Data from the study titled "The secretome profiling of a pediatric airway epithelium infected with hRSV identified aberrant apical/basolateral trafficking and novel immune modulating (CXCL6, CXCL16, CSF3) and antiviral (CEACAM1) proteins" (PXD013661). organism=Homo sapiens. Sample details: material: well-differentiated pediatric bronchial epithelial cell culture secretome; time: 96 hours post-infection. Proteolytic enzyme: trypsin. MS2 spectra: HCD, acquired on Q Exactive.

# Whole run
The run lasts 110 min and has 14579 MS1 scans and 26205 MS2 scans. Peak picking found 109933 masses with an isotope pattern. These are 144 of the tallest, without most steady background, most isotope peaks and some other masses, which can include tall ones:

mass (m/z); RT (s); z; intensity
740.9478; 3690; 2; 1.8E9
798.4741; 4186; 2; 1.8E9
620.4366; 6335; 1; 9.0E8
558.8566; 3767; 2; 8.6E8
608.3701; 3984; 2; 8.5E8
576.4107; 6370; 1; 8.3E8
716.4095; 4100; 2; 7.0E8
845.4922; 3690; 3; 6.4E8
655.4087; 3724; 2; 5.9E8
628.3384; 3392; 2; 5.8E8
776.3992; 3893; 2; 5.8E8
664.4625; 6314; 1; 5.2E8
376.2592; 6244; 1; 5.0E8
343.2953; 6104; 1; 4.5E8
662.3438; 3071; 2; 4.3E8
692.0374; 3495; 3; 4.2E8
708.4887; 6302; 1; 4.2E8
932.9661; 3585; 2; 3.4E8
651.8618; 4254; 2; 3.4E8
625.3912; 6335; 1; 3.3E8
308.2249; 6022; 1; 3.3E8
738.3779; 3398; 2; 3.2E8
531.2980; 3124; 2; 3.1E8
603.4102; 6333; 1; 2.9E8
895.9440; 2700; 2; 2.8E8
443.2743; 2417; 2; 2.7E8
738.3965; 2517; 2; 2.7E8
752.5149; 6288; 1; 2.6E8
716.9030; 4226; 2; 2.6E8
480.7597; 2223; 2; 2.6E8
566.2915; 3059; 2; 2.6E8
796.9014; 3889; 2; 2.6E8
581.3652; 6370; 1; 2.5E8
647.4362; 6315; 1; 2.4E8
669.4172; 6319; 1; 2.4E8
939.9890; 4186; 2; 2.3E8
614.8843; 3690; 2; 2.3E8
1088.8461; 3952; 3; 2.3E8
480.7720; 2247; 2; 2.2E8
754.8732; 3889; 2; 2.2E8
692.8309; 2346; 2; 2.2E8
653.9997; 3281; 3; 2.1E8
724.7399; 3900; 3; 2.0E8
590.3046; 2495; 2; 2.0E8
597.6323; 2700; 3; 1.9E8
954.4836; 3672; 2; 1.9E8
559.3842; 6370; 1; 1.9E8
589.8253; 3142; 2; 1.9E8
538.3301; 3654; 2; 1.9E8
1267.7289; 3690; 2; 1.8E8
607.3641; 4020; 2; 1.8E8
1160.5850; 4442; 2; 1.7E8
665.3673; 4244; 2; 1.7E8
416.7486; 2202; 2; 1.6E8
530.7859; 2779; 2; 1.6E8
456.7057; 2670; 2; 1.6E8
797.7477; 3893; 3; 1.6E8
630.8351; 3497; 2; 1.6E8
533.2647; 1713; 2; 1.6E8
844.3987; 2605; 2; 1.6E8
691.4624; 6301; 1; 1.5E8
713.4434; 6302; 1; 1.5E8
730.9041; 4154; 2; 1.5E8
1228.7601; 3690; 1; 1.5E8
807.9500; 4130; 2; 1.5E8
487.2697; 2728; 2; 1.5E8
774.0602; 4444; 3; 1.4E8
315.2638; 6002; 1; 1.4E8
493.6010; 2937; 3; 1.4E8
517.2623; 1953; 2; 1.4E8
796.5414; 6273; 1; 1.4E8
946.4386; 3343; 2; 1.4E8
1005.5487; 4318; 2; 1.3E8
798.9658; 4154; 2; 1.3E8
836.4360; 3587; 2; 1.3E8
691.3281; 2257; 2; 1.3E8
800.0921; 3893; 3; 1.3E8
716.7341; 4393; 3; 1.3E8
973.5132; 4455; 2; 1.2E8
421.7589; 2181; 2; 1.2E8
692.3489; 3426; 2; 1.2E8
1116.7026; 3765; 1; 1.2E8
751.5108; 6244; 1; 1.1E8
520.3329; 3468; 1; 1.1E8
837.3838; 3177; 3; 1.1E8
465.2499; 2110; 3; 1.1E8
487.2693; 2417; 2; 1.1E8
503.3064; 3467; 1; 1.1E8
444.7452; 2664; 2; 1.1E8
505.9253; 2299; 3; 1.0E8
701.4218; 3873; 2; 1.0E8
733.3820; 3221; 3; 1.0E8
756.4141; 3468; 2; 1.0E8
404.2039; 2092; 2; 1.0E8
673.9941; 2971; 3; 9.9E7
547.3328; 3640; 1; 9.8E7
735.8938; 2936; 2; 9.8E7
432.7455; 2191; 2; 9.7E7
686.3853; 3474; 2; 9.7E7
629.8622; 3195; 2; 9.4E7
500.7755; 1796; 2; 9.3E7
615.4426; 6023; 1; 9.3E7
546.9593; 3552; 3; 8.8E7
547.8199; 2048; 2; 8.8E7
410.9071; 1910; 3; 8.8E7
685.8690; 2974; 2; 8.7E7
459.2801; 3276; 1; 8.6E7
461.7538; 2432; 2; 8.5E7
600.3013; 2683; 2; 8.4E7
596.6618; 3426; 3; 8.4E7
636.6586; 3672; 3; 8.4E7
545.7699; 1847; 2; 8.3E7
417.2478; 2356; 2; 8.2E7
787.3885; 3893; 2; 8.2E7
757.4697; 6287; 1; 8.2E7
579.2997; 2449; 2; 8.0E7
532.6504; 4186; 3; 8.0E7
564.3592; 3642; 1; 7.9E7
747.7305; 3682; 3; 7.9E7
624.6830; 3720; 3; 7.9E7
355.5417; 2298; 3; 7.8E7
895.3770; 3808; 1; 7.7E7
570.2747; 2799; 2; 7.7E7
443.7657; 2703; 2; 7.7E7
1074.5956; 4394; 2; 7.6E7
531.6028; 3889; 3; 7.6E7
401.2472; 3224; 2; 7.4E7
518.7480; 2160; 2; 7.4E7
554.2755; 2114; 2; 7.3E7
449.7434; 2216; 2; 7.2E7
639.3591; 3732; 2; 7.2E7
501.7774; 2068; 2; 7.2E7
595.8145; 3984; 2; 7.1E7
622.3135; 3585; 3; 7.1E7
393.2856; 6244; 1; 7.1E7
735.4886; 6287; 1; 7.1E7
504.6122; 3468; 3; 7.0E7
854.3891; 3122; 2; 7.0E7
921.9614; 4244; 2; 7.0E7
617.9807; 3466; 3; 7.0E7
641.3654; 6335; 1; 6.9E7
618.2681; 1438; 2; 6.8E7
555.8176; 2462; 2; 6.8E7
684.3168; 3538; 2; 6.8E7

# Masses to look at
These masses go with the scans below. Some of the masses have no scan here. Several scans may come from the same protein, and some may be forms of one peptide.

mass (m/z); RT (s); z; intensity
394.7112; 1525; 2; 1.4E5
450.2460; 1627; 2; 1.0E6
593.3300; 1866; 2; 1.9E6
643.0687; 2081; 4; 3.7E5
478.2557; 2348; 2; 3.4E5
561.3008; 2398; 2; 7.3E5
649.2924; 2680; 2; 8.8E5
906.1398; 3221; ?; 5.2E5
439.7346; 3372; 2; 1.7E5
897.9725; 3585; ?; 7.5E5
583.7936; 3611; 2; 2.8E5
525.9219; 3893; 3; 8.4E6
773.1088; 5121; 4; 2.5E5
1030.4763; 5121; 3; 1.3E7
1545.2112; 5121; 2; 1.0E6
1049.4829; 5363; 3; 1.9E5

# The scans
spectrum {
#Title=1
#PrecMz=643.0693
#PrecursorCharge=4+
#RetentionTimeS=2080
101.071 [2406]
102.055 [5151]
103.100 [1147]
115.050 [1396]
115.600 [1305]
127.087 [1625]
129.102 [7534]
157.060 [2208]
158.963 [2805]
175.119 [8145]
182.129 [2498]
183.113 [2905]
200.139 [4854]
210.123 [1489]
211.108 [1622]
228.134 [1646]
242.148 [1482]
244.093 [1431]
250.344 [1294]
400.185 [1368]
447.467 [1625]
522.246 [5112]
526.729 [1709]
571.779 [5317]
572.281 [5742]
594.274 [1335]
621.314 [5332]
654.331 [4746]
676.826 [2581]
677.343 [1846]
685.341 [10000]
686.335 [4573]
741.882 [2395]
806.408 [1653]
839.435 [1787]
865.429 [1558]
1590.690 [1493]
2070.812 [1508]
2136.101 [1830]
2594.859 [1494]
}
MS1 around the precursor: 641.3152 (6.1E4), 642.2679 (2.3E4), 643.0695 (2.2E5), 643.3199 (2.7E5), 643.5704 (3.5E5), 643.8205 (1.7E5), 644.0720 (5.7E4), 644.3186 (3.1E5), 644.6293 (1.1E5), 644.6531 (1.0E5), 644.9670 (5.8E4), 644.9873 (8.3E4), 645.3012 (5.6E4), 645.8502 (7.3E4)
Matches:
- QVEKEETNEIQVVNEEPQRDR (90%)
Annotated peaks: 685.341 y11²⁺; 175.119 y1; 572.281 y9²⁺ iso1; 621.314 y10²⁺; 571.779 y9²⁺; 102.055 imm(E); 522.246 y8²⁺; 200.139 a2; 654.331 y5-NH3; 676.826 y11-NH3²⁺; 101.071 a1; 741.882 y12²⁺; 806.408 y13²⁺; 228.134 b2; 211.108 b2-NH3; 210.123 b2-H2O; 242.148 IQ internal; 244.093 NE internal

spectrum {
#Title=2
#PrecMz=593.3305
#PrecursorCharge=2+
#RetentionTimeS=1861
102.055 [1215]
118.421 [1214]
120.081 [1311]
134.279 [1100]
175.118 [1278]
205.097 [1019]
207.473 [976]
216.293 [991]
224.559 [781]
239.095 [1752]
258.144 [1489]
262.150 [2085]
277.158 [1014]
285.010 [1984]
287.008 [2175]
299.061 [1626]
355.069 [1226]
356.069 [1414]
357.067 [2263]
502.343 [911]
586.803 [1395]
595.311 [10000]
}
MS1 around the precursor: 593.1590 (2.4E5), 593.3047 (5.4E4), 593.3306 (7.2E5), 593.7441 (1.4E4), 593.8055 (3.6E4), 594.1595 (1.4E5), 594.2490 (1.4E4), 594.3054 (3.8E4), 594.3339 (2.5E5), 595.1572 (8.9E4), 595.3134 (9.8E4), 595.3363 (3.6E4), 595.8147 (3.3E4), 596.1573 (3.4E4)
Matches: no confident match

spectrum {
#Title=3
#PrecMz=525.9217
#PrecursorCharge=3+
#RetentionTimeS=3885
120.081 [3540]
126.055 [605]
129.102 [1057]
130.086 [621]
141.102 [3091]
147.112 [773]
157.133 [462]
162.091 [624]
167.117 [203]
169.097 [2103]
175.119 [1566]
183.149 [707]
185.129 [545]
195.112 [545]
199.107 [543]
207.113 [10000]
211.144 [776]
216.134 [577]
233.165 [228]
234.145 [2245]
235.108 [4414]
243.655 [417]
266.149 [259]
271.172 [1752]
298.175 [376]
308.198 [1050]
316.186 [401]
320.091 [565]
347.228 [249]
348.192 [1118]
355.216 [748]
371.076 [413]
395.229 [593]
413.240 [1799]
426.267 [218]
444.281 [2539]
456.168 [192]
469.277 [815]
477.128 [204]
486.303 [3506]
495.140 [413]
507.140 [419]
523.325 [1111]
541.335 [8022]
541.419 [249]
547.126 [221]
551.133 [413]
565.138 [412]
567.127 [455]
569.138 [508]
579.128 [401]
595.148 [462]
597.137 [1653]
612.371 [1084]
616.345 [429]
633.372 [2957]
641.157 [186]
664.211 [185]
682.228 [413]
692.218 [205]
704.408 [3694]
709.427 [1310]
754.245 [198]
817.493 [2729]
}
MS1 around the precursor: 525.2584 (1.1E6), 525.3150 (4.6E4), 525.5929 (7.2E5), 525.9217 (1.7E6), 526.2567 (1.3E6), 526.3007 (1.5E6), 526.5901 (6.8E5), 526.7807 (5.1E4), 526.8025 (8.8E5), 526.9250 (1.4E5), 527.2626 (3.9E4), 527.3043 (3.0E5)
Matches:
- IPESSDPGC[Carbamidomethyl]FPKNK (90%)
Annotated peaks: 120.081 imm(F); 486.303 y4; 633.372 y5; 129.102 y1-H2O; 469.277 y4-NH3; 211.144 b2; 147.112 y1; 183.149 a2; 130.086 y1-NH3; 616.345 y5-NH3; 243.655 y4²⁺

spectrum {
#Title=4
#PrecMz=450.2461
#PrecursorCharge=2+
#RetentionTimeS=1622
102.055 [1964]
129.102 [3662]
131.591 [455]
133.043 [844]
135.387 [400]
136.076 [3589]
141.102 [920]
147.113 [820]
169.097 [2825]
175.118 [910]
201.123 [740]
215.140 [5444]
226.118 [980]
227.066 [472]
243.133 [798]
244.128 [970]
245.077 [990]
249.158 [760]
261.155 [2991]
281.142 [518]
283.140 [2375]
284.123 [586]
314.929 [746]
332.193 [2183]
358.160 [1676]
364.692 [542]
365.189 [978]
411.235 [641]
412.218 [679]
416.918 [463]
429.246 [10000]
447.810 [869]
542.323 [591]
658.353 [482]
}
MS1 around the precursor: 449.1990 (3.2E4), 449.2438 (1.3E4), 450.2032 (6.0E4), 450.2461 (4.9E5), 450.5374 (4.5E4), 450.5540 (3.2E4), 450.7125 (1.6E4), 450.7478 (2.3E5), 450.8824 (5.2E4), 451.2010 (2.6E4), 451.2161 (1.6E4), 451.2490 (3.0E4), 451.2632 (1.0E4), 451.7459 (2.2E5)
Matches:
- IEDIPANK (99%)
Annotated peaks: 429.246 y4; 215.140 a2; 129.102 y1-H2O; 261.155 y2; 169.097 PA internal; 283.140 PAN internal; 332.193 y3; 102.055 imm(E); 358.160 b3; 245.077 ED internal; 244.128 y2-NH3; 141.102 PA-CO internal; 147.113 y1; 243.133 b2; 412.218 y4-NH3; 411.235 y4-H2O; 542.323 y5; 227.066 ED-H2O internal

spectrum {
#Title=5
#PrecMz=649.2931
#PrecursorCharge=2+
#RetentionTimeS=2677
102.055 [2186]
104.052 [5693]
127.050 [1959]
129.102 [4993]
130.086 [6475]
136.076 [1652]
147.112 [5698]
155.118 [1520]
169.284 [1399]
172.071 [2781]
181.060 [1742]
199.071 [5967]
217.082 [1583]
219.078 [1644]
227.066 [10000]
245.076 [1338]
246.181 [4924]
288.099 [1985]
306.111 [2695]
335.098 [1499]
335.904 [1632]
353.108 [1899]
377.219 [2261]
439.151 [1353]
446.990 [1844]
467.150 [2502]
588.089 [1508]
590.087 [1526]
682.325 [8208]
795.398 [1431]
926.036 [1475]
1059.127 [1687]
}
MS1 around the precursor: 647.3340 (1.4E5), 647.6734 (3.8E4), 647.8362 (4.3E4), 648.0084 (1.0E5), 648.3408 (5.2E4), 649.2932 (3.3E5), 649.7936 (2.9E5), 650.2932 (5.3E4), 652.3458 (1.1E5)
Matches:
- EDGNSISSMMVK (99%)
Annotated peaks: 227.066 b2-H2O; 682.325 y6; 130.086 y1-NH3; 147.112 y1; 104.052 imm(M); 129.102 y1-H2O; 246.181 y2; 172.071 GN internal; 306.111 SSM internal; 377.219 y3; 102.055 a1; 288.099 SSM-H2O internal; 219.078 SM internal; 217.082 a2; 245.076 b2

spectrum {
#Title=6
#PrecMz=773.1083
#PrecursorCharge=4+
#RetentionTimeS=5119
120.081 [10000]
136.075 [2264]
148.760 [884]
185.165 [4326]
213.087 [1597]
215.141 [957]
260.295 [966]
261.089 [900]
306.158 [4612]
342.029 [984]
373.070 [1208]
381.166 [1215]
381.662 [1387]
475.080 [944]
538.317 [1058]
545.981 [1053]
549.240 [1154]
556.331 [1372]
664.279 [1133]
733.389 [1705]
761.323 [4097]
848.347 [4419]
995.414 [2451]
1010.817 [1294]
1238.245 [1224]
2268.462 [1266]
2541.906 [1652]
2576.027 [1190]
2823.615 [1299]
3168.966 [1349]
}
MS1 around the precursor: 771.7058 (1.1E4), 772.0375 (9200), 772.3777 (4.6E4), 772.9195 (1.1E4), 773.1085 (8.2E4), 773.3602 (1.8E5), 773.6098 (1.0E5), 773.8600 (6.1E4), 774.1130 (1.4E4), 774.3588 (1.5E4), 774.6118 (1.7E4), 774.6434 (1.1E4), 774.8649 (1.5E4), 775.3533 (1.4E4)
Matches:
- VIETLLMDTPSSYEAAMELFSPDQDMR (90%)
Annotated peaks: 120.081 imm(F); 306.158 y2; 848.347 y7; 185.165 a2; 761.323 y6; 995.414 y8; 136.075 imm(Y); 213.087 PD internal; 556.331 b5; 381.166 y6²⁺; 549.240 y4; 664.279 y5; 538.317 b5-H2O; 261.089 ME internal

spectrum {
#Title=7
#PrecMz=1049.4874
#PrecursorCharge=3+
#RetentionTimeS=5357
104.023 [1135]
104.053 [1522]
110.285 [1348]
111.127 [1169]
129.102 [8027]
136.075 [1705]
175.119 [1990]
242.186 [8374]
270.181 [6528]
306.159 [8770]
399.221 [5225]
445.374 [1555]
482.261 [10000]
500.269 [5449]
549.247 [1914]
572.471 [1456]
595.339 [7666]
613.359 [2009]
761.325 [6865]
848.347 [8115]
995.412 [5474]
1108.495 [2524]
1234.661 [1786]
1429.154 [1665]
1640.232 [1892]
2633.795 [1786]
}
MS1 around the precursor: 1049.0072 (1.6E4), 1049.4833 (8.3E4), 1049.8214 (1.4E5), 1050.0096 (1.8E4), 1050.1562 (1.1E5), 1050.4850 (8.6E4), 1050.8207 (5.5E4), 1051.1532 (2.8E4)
Matches:
- [Carbamidomethyl]-VIETLLMDTPSSYEAAMELFSPDQDMR (40%)
Annotated peaks: 482.261 b4-H2O; 306.159 y2; 242.186 a2; 848.347 y7; 129.102 a1; 595.339 b5-H2O; 761.325 y6; 270.181 b2; 995.412 y8; 500.269 b4; 399.221 b3; 1108.495 y9; 613.359 b5; 175.119 y1; 549.247 y4; 136.075 imm(Y); 104.053 imm(M)

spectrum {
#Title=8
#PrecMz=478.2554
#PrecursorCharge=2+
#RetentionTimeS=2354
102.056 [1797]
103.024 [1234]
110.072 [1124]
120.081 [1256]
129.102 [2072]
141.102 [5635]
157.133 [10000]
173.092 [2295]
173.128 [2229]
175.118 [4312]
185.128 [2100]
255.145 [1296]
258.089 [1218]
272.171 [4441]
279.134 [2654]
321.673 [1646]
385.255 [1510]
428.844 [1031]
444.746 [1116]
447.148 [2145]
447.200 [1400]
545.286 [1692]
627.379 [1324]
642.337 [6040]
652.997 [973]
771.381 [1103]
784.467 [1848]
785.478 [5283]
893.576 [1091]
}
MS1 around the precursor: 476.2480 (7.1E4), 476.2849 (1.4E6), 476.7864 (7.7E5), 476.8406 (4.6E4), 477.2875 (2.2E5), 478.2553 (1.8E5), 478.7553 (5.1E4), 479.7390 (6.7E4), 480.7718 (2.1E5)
Matches:
- AIEPC[Carbamidomethyl]LPR (99%)
Annotated peaks: 157.133 a2; 642.337 y5; 272.171 y2; 175.118 y1; 185.128 b2; 102.056 imm(E); 545.286 y4; 321.673 y5²⁺; 385.255 y3; 255.145 y2-NH3; 258.089 PC[Carbamidomethyl] internal; 771.381 y6

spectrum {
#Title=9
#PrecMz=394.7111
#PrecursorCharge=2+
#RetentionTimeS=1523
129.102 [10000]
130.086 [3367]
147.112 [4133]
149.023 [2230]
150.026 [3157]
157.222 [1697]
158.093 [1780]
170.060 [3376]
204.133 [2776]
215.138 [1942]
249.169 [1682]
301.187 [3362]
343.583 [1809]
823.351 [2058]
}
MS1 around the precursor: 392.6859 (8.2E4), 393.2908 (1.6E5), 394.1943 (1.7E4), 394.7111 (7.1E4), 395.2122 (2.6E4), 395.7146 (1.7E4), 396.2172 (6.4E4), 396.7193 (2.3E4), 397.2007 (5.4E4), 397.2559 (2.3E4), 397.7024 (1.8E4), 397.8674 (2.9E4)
Matches:
- KTEEPGK (95%)
Annotated peaks: 129.102 y1-H2O; 147.112 y1; 130.086 y1-NH3; 301.187 y3; 204.133 y2

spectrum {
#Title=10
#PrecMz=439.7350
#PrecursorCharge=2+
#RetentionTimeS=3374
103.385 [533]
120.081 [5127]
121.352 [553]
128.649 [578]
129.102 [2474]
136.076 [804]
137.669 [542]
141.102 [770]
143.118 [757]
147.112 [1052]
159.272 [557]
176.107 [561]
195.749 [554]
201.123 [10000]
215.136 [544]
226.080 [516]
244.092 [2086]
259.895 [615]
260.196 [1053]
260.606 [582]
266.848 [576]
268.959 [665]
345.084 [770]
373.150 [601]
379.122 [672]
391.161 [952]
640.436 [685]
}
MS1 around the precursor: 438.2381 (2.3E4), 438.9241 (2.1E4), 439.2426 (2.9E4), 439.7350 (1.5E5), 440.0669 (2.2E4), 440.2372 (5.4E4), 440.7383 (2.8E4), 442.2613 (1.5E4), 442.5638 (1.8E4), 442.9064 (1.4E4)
Matches: no peptide assigned

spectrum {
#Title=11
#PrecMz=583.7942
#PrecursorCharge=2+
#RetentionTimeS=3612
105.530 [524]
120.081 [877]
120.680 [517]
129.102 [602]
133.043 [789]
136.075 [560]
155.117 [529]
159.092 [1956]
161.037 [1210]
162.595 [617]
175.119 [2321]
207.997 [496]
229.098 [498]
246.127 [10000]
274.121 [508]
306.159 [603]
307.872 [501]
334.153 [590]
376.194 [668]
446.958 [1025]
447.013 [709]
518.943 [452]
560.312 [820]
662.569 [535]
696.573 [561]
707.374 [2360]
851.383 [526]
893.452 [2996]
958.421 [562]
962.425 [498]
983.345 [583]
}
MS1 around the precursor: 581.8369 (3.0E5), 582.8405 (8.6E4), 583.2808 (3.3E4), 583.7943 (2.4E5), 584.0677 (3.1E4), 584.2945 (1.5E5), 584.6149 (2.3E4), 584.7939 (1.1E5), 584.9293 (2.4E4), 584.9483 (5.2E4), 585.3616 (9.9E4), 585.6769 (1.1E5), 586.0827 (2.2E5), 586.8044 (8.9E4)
Matches:
- C[Carbamidomethyl]IWFAISNR (99%)
Annotated peaks: 246.127 a2; 893.452 y7; 707.374 y6; 175.119 y1; 159.092 imm(W); 120.081 imm(F); 560.312 y5; 133.043 a1; 376.194 y3; 306.159 WF-CO internal; 334.153 WF internal; 274.121 b2

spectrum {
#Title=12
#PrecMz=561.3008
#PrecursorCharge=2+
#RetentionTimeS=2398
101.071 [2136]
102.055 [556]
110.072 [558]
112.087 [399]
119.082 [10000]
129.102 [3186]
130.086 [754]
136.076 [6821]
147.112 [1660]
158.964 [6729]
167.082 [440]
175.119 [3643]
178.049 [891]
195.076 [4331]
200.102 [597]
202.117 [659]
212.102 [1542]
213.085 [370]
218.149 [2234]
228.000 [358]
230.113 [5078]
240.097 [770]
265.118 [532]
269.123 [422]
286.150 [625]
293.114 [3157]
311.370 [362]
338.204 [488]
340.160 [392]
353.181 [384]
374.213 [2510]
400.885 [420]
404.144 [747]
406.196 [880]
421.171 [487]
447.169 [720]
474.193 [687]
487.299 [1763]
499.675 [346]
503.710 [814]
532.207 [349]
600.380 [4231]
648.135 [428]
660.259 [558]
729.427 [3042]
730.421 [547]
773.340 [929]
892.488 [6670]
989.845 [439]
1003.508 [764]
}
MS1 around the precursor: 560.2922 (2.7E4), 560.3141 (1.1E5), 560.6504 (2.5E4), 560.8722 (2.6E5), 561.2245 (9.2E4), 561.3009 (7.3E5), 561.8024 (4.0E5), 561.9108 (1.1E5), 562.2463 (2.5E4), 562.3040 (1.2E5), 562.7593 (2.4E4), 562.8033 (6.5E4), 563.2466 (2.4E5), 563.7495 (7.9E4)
Matches:
- TQYELIAQR (99%)
Annotated peaks: 136.076 imm(Y); 892.488 y7; 230.113 b2; 600.380 y5; 175.119 y1; 293.114 YE internal; 729.427 y6; 374.213 y3; 101.071 imm(Q); 487.299 y4; 212.102 b2-H2O; 406.196 YEL internal; 1003.508 y8-NH3; 202.117 a2; 286.150 y2-NH3; 200.102 AQ internal; 102.055 imm(E); 265.118 YE-CO internal; 421.171 QYE internal; 112.087 imm(R-NH3); 213.085 b2-NH3

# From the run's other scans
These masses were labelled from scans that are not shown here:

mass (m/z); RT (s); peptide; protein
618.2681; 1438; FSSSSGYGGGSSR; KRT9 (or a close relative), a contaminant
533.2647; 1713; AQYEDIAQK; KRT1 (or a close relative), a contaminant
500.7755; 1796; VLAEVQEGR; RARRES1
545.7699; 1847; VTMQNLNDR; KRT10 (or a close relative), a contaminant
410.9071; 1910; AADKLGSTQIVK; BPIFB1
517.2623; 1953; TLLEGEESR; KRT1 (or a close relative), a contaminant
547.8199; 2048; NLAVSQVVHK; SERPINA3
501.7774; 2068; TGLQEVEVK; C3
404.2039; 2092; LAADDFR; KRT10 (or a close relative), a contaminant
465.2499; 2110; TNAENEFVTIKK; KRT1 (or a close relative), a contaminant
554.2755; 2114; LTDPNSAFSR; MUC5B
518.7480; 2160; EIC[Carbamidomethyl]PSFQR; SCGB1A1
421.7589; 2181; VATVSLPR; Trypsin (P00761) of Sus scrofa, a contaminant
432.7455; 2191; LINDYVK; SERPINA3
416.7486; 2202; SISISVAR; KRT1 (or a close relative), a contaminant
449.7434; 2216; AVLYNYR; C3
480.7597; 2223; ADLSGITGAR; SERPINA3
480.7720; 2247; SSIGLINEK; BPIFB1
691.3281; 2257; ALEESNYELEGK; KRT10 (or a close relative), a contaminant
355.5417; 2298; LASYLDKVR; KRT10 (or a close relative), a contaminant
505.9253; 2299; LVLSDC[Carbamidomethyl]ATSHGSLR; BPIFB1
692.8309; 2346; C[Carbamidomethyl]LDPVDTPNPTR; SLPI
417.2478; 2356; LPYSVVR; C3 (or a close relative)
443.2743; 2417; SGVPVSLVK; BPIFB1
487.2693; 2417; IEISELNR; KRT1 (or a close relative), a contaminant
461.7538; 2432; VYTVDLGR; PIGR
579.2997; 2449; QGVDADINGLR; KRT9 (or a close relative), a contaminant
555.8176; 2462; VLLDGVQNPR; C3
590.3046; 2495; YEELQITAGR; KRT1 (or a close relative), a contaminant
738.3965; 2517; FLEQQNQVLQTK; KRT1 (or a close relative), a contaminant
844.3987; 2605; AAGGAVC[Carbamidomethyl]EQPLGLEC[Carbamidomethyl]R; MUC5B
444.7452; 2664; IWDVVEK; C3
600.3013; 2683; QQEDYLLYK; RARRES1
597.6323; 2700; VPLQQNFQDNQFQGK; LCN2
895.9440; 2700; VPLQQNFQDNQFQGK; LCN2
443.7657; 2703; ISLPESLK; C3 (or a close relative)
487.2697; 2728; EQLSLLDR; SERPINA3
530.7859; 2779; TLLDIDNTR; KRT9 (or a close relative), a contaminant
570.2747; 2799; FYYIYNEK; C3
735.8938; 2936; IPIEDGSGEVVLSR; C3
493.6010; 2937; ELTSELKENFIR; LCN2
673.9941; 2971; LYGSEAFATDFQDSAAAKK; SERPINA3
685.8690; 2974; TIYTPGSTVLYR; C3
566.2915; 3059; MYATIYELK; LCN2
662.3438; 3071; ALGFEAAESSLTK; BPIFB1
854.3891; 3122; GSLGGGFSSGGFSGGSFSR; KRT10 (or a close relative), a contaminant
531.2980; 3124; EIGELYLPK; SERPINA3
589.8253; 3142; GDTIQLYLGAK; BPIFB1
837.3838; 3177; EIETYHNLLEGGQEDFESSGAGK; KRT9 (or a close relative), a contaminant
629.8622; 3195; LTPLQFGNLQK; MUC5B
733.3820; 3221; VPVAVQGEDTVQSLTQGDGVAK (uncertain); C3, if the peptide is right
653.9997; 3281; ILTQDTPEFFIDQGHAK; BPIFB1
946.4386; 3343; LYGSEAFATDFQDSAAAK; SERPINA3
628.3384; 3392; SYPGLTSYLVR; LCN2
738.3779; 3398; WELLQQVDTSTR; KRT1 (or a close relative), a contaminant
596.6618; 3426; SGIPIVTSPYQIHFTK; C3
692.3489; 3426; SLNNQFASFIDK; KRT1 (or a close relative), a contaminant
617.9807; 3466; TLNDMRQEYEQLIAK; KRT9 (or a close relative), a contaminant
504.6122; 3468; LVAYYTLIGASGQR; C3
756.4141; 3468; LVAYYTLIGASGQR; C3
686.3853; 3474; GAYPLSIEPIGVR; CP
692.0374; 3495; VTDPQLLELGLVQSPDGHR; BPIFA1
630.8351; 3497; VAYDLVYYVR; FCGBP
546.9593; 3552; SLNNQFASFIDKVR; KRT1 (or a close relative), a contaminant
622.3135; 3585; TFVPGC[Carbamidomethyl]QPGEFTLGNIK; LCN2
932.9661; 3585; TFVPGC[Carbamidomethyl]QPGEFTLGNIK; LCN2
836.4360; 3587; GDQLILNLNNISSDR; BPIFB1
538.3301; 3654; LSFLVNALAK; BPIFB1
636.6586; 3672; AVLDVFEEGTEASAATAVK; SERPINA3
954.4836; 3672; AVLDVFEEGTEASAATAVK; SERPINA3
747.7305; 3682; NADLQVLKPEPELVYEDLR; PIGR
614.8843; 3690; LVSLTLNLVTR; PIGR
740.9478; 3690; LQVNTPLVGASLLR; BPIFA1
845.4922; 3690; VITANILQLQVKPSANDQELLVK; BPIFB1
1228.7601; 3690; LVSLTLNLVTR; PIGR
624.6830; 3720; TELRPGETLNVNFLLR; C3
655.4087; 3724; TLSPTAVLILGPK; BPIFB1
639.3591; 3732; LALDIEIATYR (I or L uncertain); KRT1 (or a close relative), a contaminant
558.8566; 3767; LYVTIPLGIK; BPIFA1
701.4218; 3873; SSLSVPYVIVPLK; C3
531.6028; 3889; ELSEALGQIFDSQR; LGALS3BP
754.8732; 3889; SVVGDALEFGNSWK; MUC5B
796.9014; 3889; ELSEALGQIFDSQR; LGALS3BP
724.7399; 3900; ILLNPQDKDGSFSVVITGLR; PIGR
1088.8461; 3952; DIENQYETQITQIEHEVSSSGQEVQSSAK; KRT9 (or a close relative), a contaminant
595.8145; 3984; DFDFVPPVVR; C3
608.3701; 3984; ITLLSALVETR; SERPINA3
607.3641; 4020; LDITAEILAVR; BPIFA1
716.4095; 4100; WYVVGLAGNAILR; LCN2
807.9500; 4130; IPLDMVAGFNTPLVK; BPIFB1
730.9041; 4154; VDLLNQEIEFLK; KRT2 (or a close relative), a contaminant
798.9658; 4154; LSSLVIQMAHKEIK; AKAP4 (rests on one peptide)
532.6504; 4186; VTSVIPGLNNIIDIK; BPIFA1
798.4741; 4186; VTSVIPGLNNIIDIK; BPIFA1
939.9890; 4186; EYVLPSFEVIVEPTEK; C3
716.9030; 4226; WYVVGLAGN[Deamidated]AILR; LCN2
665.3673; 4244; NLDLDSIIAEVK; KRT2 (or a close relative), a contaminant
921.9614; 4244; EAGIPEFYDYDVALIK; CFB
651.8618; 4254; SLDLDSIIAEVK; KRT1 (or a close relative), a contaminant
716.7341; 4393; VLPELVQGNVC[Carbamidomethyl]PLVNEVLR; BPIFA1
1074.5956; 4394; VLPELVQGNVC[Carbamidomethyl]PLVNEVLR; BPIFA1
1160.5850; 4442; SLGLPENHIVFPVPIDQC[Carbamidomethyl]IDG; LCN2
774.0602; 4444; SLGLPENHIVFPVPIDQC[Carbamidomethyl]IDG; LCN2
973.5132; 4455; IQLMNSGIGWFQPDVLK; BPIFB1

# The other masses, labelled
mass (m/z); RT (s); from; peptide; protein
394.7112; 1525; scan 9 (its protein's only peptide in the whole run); KTEEPGK; OBP2A (or a close relative) (rests on one peptide)
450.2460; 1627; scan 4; IEDIPANK; SLC15A2
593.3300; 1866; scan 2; no label; -
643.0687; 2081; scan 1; QVEKEETNEIQVVNEEPQRDR; GOLM1
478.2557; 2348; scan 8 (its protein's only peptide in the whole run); AIEPC[Carbamidomethyl]LPR; GAS1 (rests on one peptide)
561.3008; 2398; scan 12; TQYELIAQR; KRT77 (or a close relative), a contaminant
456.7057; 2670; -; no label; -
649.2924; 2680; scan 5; EDGNSISSMMVK; SLC15A2
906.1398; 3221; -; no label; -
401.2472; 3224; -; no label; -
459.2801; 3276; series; likely a PEG-type polymer or detergent, one of a series with steps of C2H4O; -
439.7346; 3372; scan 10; no label; -
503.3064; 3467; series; likely a PEG-type polymer or detergent, one of a series with steps of C2H4O; -
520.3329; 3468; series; likely a PEG-type polymer or detergent, one of a series with steps of C2H4O; -
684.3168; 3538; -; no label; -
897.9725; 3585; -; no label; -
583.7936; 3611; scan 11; C[Carbamidomethyl]IWFAISNR; SLC15A2
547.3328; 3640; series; likely a PEG-type polymer or detergent, one of a series with steps of C2H4O; -
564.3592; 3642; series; likely a PEG-type polymer or detergent, one of a series with steps of C2H4O; -
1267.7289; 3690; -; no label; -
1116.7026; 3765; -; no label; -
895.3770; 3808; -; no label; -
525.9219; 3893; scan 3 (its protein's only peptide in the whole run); IPESSDPGC[Carbamidomethyl]FPKNK; SYNE1 (rests on one peptide)
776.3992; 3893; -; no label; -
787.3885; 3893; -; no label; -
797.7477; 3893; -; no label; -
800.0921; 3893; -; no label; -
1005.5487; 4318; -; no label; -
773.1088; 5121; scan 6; VIETLLMDTPSSYEAAMELFSPDQDMR; SCGB1A1
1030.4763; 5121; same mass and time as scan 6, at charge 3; VIETLLMDTPSSYEAAMELFSPDQDMR; SCGB1A1
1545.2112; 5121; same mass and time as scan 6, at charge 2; VIETLLMDTPSSYEAAMELFSPDQDMR; SCGB1A1
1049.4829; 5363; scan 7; [Carbamidomethyl]-VIETLLMDTPSSYEAAMELFSPDQDMR (only a guess); SCGB1A1, if the peptide is right
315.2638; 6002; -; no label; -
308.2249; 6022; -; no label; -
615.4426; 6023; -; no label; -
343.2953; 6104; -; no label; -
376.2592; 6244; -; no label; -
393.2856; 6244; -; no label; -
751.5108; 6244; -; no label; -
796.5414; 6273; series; likely a PEG-type polymer or detergent, one of a series with steps of C2H4O; -
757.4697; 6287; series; likely a PEG-type polymer or detergent, one of a series with steps of C2H4O; -
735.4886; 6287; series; likely a PEG-type polymer or detergent, one of a series with steps of C2H4O; -
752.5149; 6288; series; likely a PEG-type polymer or detergent, one of a series with steps of C2H4O; -
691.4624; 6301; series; likely a PEG-type polymer or detergent, one of a series with steps of C2H4O; -
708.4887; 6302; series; likely a PEG-type polymer or detergent, one of a series with steps of C2H4O; -
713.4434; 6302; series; likely a PEG-type polymer or detergent, one of a series with steps of C2H4O; -
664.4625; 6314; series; likely a PEG-type polymer or detergent, one of a series with steps of C2H4O; -
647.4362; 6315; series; likely a PEG-type polymer or detergent, one of a series with steps of C2H4O; -
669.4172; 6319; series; likely a PEG-type polymer or detergent, one of a series with steps of C2H4O; -
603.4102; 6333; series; likely a PEG-type polymer or detergent, one of a series with steps of C2H4O; -
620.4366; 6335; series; likely a PEG-type polymer or detergent, one of a series with steps of C2H4O; -
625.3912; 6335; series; likely a PEG-type polymer or detergent, one of a series with steps of C2H4O; -
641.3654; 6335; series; likely a PEG-type polymer or detergent, one of a series with steps of C2H4O; -
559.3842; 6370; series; likely a PEG-type polymer or detergent, one of a series with steps of C2H4O; -
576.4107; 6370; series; likely a PEG-type polymer or detergent, one of a series with steps of C2H4O; -
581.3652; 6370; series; likely a PEG-type polymer or detergent, one of a series with steps of C2H4O; -

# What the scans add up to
- Scans 4, 5 and 11: 3 peptides of Solute carrier family 15 member 2 (SLC15A2, Q16348). These scans cover residues 258-266, 493-504 and 598-605 of its 729 residues.